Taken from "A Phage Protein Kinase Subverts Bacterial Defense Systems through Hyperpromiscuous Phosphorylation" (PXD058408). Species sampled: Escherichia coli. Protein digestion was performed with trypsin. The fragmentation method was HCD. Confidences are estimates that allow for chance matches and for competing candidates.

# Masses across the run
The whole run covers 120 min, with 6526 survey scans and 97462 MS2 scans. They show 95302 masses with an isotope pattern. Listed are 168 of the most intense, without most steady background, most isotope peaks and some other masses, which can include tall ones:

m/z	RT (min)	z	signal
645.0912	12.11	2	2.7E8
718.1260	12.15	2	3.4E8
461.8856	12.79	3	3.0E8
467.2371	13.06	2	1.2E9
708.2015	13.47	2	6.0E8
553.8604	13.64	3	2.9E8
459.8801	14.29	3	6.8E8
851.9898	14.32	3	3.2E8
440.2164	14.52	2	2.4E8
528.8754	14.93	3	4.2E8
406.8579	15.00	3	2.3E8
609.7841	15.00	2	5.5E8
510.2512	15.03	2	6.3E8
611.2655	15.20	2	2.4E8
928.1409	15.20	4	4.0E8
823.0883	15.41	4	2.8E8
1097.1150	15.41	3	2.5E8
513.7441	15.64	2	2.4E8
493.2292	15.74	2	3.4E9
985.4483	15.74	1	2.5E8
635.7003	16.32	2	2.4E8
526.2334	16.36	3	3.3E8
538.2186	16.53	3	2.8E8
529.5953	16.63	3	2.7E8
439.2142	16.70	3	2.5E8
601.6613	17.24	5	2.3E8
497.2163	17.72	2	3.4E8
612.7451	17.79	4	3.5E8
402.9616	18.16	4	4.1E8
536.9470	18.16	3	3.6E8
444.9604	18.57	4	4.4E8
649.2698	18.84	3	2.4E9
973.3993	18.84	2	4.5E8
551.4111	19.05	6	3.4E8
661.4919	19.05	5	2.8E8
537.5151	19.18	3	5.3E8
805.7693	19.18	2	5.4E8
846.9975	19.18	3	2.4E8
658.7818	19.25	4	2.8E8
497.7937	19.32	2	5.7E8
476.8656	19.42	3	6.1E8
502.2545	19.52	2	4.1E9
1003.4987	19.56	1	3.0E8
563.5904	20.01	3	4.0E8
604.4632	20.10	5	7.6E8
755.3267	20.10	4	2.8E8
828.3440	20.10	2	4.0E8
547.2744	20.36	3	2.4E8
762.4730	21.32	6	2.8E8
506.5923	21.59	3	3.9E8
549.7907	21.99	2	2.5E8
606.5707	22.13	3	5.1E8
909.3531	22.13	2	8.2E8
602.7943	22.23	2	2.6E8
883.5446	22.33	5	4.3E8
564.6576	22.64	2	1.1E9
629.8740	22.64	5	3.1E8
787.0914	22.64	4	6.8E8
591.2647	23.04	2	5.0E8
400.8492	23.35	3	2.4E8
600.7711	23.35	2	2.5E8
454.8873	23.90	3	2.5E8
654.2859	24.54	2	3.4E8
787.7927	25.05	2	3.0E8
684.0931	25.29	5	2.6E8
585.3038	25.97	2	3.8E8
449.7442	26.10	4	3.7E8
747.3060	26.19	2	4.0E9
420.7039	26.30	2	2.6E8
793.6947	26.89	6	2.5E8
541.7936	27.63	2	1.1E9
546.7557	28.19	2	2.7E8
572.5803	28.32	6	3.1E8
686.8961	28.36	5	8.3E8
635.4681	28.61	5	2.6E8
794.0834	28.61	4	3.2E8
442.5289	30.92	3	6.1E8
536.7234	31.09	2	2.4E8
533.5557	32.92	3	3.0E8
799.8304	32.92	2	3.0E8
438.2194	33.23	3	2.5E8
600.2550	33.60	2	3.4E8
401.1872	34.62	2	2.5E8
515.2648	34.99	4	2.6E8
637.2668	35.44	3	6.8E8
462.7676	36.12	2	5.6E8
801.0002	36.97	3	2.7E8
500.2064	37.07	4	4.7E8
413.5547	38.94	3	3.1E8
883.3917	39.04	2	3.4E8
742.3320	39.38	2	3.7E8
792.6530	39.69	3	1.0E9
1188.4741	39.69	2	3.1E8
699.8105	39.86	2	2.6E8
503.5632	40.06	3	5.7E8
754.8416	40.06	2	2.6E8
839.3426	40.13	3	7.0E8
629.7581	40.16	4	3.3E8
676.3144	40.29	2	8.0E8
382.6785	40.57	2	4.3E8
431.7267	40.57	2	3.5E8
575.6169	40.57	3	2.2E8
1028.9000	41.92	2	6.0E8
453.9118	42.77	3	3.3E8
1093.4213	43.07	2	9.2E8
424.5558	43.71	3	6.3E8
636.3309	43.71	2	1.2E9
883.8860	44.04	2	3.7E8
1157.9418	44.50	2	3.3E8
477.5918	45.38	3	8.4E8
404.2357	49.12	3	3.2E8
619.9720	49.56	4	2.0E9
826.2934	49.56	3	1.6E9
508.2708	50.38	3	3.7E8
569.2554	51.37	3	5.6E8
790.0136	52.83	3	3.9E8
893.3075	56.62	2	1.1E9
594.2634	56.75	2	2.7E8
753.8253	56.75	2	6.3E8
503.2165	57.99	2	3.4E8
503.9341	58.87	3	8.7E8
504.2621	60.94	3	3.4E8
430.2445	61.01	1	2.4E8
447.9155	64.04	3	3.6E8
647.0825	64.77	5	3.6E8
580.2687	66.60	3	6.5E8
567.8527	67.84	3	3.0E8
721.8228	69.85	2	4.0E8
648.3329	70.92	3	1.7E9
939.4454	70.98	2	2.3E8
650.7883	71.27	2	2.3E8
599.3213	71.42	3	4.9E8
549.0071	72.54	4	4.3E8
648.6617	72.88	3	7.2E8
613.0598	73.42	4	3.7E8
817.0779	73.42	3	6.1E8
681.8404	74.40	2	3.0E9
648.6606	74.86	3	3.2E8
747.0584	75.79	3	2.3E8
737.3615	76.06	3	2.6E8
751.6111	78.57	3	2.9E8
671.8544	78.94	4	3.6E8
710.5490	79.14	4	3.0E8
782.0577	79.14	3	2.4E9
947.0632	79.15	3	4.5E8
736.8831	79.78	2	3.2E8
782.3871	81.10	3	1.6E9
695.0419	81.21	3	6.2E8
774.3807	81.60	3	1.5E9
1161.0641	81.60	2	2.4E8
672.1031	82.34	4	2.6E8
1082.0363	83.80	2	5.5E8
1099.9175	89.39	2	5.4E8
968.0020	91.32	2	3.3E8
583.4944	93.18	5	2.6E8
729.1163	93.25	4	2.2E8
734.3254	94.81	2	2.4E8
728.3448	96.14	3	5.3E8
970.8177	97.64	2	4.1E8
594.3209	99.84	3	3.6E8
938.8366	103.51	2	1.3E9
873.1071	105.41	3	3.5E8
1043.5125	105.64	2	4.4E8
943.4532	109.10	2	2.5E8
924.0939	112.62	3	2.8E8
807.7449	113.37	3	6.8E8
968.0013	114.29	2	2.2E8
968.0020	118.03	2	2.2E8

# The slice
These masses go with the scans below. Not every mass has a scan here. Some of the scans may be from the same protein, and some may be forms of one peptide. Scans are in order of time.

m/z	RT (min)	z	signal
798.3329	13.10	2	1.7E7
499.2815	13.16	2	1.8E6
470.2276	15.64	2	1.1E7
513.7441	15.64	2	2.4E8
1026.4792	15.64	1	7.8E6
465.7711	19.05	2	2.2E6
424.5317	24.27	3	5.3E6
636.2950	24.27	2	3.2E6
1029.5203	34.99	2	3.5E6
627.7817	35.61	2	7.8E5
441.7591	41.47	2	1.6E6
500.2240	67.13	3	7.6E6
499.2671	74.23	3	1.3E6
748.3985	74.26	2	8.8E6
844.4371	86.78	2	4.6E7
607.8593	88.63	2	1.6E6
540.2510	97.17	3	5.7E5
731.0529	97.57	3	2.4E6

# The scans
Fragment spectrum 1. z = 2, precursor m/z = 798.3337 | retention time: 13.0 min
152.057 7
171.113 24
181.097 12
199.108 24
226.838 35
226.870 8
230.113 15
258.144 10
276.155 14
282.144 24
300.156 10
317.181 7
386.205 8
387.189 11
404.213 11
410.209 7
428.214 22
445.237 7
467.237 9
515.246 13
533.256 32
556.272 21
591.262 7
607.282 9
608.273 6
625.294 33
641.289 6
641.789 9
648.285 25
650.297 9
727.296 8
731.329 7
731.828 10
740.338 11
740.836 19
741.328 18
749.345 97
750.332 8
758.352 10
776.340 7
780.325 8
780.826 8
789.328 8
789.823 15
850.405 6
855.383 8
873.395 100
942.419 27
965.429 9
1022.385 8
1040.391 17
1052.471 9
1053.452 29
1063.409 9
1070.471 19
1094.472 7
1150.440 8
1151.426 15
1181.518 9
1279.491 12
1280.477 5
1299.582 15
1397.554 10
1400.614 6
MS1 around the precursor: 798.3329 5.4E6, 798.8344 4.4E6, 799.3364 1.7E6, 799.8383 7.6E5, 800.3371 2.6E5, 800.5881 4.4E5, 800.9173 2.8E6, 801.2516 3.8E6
First choice: not identified

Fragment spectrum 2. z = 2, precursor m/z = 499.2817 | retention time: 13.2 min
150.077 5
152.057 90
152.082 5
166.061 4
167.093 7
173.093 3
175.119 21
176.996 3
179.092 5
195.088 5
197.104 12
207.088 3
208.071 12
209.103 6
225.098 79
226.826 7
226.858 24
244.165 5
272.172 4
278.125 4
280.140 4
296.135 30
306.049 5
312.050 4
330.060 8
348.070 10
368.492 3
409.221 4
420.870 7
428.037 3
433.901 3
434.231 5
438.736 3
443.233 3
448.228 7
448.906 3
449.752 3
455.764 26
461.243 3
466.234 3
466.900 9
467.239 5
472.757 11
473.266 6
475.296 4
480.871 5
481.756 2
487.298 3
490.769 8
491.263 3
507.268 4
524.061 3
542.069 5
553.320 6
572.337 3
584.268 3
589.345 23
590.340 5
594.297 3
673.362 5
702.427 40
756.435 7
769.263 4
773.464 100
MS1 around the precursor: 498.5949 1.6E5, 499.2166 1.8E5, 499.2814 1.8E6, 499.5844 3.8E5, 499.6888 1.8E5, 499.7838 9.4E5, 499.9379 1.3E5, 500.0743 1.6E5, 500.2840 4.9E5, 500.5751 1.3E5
First choice: SHALNATKR
Estimated confidence: firm
From: Large ribosomal subunit protein bL28 (rpmB, P0A7M4)
Labelled peaks: 173.093 int(AT) | 175.119 y1 | 197.104 a2 | 207.088 b2-H2O | 209.103 int(HA) | 225.098 b2 | 278.125 b3-H2O | 296.135 b3 | 409.221 b4 | 455.764 y8++ | 475.296 y4 | 490.769 precursor-NH3++ | 589.345 y5 | 594.297 b6 | 702.427 y6 | 756.435 y7-NH3 | 773.464 y7

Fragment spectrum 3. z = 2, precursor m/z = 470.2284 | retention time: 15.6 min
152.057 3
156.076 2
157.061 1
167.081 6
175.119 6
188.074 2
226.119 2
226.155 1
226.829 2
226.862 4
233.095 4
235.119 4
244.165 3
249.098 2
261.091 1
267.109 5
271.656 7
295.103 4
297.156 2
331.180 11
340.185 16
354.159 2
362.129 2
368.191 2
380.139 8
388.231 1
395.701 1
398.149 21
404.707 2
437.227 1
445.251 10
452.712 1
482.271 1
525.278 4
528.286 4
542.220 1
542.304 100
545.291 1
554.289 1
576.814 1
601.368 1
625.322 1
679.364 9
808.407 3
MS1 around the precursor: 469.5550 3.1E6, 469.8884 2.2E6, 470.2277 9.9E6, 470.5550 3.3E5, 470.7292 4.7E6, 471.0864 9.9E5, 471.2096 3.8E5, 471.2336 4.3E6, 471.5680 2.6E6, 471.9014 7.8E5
First choice: MEHPGAAAR
Estimated confidence: firm
From: Large ribosomal subunit protein uL10 (rplJ, P0A7J5)
Labelled peaks: 175.119 y1 | 226.119 int(PGA) | 233.095 a2 | 235.119 int(HP) | 249.098 int(EH-H2O) | 261.091 b2 | 267.109 int(EH) | 271.656 y6++ | 297.156 int(PGAA) | 340.185 y7++ | 368.191 int(PGAAA) | 380.139 b3-H2O | 388.231 y4 | 395.701 y8-H2O++ | 398.149 b3 | 404.707 y8++ | 445.251 y5 | 525.278 y6-NH3 | 542.304 y6 | 679.364 y7 | 808.407 y8

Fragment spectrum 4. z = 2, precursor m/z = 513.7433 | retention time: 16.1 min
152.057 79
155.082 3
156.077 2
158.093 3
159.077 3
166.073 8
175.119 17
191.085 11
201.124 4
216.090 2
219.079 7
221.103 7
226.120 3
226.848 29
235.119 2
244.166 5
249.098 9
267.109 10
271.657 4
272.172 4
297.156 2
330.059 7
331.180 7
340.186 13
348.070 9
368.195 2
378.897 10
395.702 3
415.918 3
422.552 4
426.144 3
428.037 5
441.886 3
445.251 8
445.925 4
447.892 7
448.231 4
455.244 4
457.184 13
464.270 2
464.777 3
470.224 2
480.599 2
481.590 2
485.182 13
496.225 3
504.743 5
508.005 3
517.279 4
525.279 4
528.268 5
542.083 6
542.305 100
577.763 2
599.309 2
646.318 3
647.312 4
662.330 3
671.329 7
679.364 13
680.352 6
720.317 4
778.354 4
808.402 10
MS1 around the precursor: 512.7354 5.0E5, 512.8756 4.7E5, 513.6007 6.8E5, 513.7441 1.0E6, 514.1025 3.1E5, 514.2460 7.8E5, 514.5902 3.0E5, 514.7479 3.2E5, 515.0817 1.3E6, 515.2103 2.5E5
Against scan 3, the neutral mass is about 87.03 Da heavier. The two peak together, so the shorter may have broken off the longer in the ion source. The peaks in common include scan 3's y1, y5, y6, y6++, y7, y7++ and y8. Shifted by that mass: scan 3's b3 to 485.182 (b4 here).
First choice: SMEHPGAAAR
Estimated confidence: firm
From: Large ribosomal subunit protein uL10 (rplJ, P0A7J5)
Labelled peaks: 155.082 int(PG) | 158.093 y1-NH3 | 175.119 y1 | 191.085 a2 | 219.079 b2 | 226.120 int(PGA) | 235.119 int(HP) | 249.098 int(EH-H2O) | 267.109 int(EH) | 271.657 y6++ | 297.156 int(PGAA) | 340.186 y7++ | 368.195 int(PGAAA) | 395.702 y8-H2O++ | 445.251 y5 | 457.184 a4 | 470.224 y9++ | 485.182 b4 | 504.743 precursor-H2O++ | 525.279 y6-NH3 | 542.305 y6 | 662.330 y7-NH3 | 679.364 y7 | 808.402 y8

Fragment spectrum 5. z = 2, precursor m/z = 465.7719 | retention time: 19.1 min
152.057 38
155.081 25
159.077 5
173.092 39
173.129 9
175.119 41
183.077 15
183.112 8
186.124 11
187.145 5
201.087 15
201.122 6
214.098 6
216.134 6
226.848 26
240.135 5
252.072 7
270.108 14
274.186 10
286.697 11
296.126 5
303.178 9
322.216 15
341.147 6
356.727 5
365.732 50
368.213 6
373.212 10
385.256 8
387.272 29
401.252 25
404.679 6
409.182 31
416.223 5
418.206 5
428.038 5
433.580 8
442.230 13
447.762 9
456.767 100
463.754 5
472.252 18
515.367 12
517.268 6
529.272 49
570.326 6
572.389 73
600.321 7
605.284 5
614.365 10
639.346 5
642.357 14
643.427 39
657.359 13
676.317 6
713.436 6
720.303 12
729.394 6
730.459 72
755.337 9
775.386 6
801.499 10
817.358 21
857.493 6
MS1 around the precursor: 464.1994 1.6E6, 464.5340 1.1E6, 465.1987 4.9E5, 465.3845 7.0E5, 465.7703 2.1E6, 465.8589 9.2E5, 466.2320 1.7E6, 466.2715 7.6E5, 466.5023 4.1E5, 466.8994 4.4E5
First choice: EASAGKLVR
Estimated confidence: firm
From: Large ribosomal subunit protein uL10 (rplJ, P0A7J5)
Labelled peaks: 159.077 int(AS) | 173.092 a2 | 175.119 y1 | 183.077 b2-H2O | 186.124 int(GK) | 201.087 b2 | 270.108 b3-H2O | 274.186 y2 | 286.697 y5++ | 322.216 y6++ | 341.147 b4-H2O | 356.727 y7-H2O++ | 365.732 y7++ | 387.272 y3 | 401.252 y8++ | 456.767 precursor-H2O++ | 515.367 y4 | 572.389 y5 | 639.346 b7-H2O | 643.427 y6 | 657.359 b7 | 713.436 y7-NH3 | 730.459 y7 | 801.499 y8

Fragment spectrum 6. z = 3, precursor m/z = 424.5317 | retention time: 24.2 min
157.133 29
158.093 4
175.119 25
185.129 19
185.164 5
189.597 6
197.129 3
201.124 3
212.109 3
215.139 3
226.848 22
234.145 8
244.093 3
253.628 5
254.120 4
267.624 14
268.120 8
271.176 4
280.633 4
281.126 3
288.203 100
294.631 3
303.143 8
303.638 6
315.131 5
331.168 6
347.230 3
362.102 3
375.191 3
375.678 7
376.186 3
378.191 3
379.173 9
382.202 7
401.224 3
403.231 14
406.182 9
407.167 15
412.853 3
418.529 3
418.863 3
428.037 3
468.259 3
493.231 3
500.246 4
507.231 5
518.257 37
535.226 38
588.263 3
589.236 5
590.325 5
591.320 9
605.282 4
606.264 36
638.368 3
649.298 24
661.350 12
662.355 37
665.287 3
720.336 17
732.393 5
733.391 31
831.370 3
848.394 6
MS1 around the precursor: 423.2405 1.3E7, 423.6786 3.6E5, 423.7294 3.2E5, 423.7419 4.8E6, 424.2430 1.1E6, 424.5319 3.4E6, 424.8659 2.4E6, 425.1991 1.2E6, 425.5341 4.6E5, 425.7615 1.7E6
First choice: QGTHQAMDDIR
Estimated confidence: firm
From: Oligoribonuclease (orn, Q8XDP0)
Labelled peaks: 158.093 a2 | 175.119 y1 | 267.624 b5-H2O++ | 268.120 b5-NH3++ | 271.176 y2-NH3 | 288.203 y2 | 303.143 b6-H2O++ | 303.638 b6-NH3++ | 362.102 int(MDD) | 403.231 y3 | 406.182 b4-H2O | 407.167 b4-NH3 | 418.529 precursor-H2O+++ | 418.863 precursor-H2O+++ iso1 | 493.231 y8++ | 500.246 y4-H2O | 518.257 y4 | 535.226 b5-NH3 | 605.282 b6-H2O | 606.264 b6-NH3 | 649.298 y5 | 720.336 y6 | 831.370 y7-NH3 | 848.394 y7

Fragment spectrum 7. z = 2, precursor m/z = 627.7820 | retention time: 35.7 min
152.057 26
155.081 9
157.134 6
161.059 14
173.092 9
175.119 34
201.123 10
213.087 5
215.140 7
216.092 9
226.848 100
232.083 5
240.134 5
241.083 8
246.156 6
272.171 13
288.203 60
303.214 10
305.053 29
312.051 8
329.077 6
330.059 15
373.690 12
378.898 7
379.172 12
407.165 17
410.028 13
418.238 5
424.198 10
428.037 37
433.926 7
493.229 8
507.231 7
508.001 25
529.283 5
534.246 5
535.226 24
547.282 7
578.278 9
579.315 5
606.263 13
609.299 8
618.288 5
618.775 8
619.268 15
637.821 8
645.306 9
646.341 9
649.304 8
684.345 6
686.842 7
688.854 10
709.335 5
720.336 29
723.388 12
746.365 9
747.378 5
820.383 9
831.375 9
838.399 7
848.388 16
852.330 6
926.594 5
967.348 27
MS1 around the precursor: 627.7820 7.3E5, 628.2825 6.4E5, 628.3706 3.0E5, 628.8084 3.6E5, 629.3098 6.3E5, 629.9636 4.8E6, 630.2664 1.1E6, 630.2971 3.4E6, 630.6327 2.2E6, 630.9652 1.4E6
Compared with scan 6, the neutral mass is about 17.02 Da lighter. The peaks in common include that scan's y1, y2, y6, y7 and y8++.
First choice: [Gln->pyro-Glu]-QGTHQAMDDIR
Estimated confidence: firm
From: Oligoribonuclease (orn, Q8XDP0)
Labelled peaks: 175.119 y1 | 288.203 y2 | 379.172 a4 | 407.165 b4 | 493.229 y8++ | 507.231 a5 | 535.226 b5 | 606.263 b6 | 618.775 precursor-H2O++ | 619.268 precursor-NH3++ | 720.336 y6 | 848.388 y7 | 852.330 b8

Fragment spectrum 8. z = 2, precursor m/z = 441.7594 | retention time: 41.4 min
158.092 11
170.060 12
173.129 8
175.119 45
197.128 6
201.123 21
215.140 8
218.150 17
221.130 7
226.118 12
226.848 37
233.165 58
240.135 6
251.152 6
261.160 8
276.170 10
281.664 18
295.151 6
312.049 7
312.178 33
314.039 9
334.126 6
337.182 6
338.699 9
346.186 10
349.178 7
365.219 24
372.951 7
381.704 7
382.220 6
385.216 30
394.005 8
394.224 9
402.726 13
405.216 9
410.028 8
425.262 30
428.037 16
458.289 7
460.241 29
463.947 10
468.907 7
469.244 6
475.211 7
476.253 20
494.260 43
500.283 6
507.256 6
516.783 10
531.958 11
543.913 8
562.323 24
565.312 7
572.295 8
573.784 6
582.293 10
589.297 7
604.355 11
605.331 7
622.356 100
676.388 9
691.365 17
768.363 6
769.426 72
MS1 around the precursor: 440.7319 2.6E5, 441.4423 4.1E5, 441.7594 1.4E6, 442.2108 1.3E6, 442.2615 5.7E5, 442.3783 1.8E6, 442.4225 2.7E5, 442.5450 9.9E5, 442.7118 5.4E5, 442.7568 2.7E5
First choice: LFKEFAK
Estimated confidence: firm
From: Large ribosomal subunit protein uL10 (rplJ, P0A7J5)
Labelled peaks: 201.123 y2-NH3 | 218.150 y2 | 233.165 a2 | 261.160 b2 | 276.170 int(FK) | 365.219 y3 | 385.216 y6++ | 405.216 int(FKE) | 476.253 y4-H2O | 494.260 y4 | 500.283 b4-H2O | 605.331 y5-NH3 | 622.356 y5 | 769.426 y6

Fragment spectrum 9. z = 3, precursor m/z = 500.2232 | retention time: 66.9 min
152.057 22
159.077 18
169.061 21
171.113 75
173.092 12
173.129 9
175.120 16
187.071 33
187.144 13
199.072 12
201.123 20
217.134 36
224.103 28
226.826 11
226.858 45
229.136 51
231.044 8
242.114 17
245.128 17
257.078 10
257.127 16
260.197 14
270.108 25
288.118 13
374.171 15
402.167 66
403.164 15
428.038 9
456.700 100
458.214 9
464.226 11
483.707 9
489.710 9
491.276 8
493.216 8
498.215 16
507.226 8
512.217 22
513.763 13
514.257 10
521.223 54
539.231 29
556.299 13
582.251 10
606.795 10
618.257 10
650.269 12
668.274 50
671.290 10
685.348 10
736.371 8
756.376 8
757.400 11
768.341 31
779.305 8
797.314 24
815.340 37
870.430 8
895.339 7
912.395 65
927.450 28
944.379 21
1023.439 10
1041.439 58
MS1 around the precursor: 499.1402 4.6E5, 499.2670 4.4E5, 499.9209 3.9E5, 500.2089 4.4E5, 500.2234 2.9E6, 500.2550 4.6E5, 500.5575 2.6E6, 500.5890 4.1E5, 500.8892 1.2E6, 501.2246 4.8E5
First choice: AVEGTPFEC[Glutathione]LK
Estimated confidence: good
From: Large ribosomal subunit protein uL10 (rplJ, P0A7J5)
Labelled peaks: 171.113 b2 | 260.197 y2 | 270.108 int(EGT-H2O) | 288.118 int(EGT) | 374.171 int(PFE) | 512.217 y6-H2O++ | 521.223 y6++ | 668.274 y3 | 779.305 y4-H2O | 797.314 y4 | 944.379 y5 | 1041.439 y6

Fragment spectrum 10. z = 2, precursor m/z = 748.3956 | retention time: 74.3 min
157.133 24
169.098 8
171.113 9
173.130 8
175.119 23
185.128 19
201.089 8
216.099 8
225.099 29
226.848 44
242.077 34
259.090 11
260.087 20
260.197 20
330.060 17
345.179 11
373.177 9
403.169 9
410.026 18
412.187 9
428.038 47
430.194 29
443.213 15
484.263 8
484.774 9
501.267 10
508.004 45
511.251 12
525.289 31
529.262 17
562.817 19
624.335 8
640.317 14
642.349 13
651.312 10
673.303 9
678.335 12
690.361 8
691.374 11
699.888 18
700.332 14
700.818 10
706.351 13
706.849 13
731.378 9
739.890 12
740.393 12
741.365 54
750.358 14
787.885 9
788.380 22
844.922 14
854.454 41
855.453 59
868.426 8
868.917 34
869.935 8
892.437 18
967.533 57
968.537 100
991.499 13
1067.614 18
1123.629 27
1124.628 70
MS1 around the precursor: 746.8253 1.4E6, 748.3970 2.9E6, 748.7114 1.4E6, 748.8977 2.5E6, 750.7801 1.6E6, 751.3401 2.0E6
First choice: DSGLGVLITDHNVR
Estimated confidence: firm
From: Lipopolysaccharide export system ATP-binding protein LptB (lptB, P0A9V3)
Labelled peaks: 175.119 y1 | 242.077 b3-H2O | 260.087 b3 | 412.187 b5-H2O | 430.194 b5 | 501.267 a6 | 511.251 b6-H2O | 525.289 y4 | 529.262 b6 | 624.335 b7-H2O | 640.317 y5 | 642.349 b7 | 739.890 precursor-NH3++ | 740.393 precursor-NH3++ iso1 | 741.365 y6 | 854.454 y7 | 967.533 y8 | 1123.629 y10

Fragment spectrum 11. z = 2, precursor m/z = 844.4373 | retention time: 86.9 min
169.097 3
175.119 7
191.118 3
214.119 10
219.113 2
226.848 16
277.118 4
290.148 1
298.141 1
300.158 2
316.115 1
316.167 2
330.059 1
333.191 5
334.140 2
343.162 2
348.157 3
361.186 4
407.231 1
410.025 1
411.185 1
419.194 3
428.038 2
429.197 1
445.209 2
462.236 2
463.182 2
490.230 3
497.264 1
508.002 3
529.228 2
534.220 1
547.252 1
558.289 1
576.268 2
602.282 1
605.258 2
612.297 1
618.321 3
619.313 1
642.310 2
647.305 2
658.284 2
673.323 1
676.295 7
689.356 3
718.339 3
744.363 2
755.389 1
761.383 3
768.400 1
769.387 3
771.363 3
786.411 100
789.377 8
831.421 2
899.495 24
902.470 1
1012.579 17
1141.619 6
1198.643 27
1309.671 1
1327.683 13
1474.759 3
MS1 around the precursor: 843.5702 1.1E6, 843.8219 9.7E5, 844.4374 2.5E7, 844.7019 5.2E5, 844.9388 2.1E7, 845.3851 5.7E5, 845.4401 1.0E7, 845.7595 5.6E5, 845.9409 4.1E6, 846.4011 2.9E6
First choice: AAAFEGELIPASQIDR
Estimated confidence: firm
From: Large ribosomal subunit protein uL10 (rplJ, P0A7J5)
Labelled peaks: 169.097 int(PA) | 175.119 y1 | 191.118 int(AF-CO) | 214.119 b3 | 219.113 int(AF) | 277.118 int(FE) | 290.148 y2 | 300.158 int(GEL) | 316.115 int(EGE) | 333.191 a4 | 334.140 int(FEG) | 348.157 int(AFE) | 361.186 b4 | 419.194 int(AAFE) | 429.197 int(EGEL) | 462.236 a5 | 463.182 int(FEGE) | 490.230 b5 | 547.252 b6 | 612.297 int(PASQID) | 618.321 y5 | 658.284 b7-H2O | 676.295 b7 | 689.356 y6 | 761.383 a8 | 768.400 y7-H2O | 769.387 y7-NH3 | 771.363 b8-H2O | 786.411 y7 | 789.377 b8 | 899.495 y8 | 902.470 b9 | 1012.579 y9 | 1141.619 y10 | 1198.643 y11 | 1309.671 y12-H2O | 1327.683 y12 | 1474.759 y13

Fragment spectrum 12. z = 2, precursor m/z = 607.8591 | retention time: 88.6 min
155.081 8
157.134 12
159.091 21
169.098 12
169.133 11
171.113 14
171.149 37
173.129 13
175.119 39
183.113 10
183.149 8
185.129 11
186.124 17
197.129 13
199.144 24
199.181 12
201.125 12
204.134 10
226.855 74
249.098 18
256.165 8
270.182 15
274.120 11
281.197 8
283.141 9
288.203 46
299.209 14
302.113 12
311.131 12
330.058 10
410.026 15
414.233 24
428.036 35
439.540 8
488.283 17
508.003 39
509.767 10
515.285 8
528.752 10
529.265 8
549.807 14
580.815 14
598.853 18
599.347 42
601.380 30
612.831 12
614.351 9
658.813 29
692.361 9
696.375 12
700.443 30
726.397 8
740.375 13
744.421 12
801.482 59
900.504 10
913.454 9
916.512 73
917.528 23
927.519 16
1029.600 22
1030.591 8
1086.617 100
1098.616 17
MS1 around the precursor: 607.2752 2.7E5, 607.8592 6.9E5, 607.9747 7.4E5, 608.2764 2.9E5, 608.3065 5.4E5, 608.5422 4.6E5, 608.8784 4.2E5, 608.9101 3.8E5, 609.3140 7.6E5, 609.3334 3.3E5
First choice: KGIDTVLAELR
Estimated confidence: firm
From: Large ribosomal subunit protein bL28 (rpmB, P0A7M4)
Labelled peaks: 157.134 int(LA-CO) | 169.098 b2-NH3 | 171.113 int(GI) | 173.129 int(TV-CO) | 175.119 y1 | 183.113 int(TV-H2O) | 185.129 int(LA) | 186.124 b2 | 201.125 int(TV) | 281.197 b3-H2O | 288.203 y2 | 299.209 b3 | 414.233 b4 | 488.283 y4 | 515.285 b5 | 598.853 precursor-H2O++ | 599.347 precursor-NH3++ | 614.351 b6 | 700.443 y6 | 801.482 y7 | 916.512 y8 | 927.519 b9 | 1029.600 y9 | 1086.617 y10

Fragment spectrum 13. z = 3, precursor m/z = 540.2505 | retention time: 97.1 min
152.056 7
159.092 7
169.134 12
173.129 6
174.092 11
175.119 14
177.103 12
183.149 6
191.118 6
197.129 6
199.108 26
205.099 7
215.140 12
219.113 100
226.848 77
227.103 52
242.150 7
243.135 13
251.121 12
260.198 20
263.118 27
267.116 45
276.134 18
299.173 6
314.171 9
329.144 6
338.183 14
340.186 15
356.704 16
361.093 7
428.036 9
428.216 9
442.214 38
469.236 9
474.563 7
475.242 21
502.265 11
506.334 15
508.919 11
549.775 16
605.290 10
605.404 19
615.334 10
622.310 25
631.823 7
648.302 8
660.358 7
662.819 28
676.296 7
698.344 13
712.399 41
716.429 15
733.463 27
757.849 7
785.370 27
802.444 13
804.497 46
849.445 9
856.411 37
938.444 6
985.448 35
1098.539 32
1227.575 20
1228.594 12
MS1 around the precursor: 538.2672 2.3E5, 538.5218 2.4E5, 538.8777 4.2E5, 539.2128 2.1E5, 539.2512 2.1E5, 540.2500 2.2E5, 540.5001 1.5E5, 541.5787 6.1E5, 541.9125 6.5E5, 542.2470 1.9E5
First choice: YMPELEAYFHYR
Estimated confidence: firm
From: Oligoribonuclease (orn, Q8XDP0)
Labelled peaks: 175.119 y1 | 267.116 a2 | 314.171 int(LEA) | 338.183 y2 | 340.186 int(PEL) | 442.214 y10+++ | 475.242 y3 | 549.775 y8++ | 605.290 y4-NH3 | 622.310 y4 | 662.819 y10++ | 785.370 y5 | 856.411 y6 | 985.448 y7 | 1098.539 y8 | 1227.575 y9

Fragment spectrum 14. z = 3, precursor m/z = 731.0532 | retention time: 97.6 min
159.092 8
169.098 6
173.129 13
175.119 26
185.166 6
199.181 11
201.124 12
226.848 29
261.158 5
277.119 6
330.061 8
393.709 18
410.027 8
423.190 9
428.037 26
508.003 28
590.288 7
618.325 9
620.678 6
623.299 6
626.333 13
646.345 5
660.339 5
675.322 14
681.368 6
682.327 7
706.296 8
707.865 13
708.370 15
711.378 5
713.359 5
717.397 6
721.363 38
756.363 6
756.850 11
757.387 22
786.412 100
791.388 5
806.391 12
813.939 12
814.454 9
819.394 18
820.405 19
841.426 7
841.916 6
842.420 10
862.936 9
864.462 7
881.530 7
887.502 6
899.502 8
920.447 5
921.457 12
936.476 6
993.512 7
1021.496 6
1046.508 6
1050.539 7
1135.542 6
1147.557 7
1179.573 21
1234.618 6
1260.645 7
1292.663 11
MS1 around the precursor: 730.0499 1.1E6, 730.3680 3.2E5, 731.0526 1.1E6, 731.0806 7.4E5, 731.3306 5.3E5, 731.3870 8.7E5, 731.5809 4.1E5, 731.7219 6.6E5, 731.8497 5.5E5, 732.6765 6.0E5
Relative to scan 11, the neutral mass is about 503.28 Da heavier. Shared peaks include that scan's y1, y5, y7 and y8. Shifted by that mass: that scan's b3 to 717.397 (b7 here), b4 to 864.462 (b8 here), b5 to 993.512 (b9 here), b6 to 1050.539 (b10 here), b7 to 1179.573 (b11 here).
First choice: FEVKAAAFEGELIPASQIDR
Estimated confidence: firm
From: Large ribosomal subunit protein uL10 (rplJ, P0A7J5)
Labelled peaks: 175.119 y1 | 277.119 b2 | 393.709 y7++ | 590.288 b11++ | 618.325 y5 | 646.345 b6 | 717.397 b7 | 786.412 y7 | 864.462 b8 | 899.502 y8 | 993.512 b9 | 1050.539 b10 | 1179.573 b11 | 1292.663 b12

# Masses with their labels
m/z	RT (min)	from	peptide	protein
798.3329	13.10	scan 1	not assigned	-
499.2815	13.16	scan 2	SHALNATKR	rpmB
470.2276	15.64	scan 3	MEHPGAAAR	rplJ
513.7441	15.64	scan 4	SMEHPGAAAR	rplJ
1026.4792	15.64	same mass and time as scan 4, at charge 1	SMEHPGAAAR	rplJ
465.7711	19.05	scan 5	EASAGKLVR	rplJ
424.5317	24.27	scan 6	QGTHQAMDDIR	orn
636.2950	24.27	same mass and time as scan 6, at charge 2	QGTHQAMDDIR	orn
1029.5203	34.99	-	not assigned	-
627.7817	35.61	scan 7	[Gln->pyro-Glu]-QGTHQAMDDIR	orn
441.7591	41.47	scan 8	LFKEFAK	rplJ
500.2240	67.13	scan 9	AVEGTPFEC[Glutathione]LK	rplJ
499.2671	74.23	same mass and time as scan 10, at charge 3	DSGLGVLITDHNVR	lptB
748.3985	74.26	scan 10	DSGLGVLITDHNVR	lptB
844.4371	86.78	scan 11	AAAFEGELIPASQIDR	rplJ
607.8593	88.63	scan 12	KGIDTVLAELR	rpmB
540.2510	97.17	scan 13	YMPELEAYFHYR	orn
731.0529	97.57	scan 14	FEVKAAAFEGELIPASQIDR	rplJ

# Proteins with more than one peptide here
- Scans 2 and 12: 2 peptides of Large ribosomal subunit protein bL28 (rpmB, P0A7M4). These scans cover residues 19-27 and 62-72 of its 78 residues.
- Scans 3, 4, 5, 8, 9, 11 and 14: 7 peptides of Large ribosomal subunit protein uL10 (rplJ, P0A7J5). These scans cover residues 63-73, 85-101, 106-125 and 145-153 of its 165 residues.
- Scans 6, 7 and 13: 2 peptides of Oligoribonuclease (orn, Q8XDP0). These scans cover residues 119-130 and 155-165 of its 181 residues.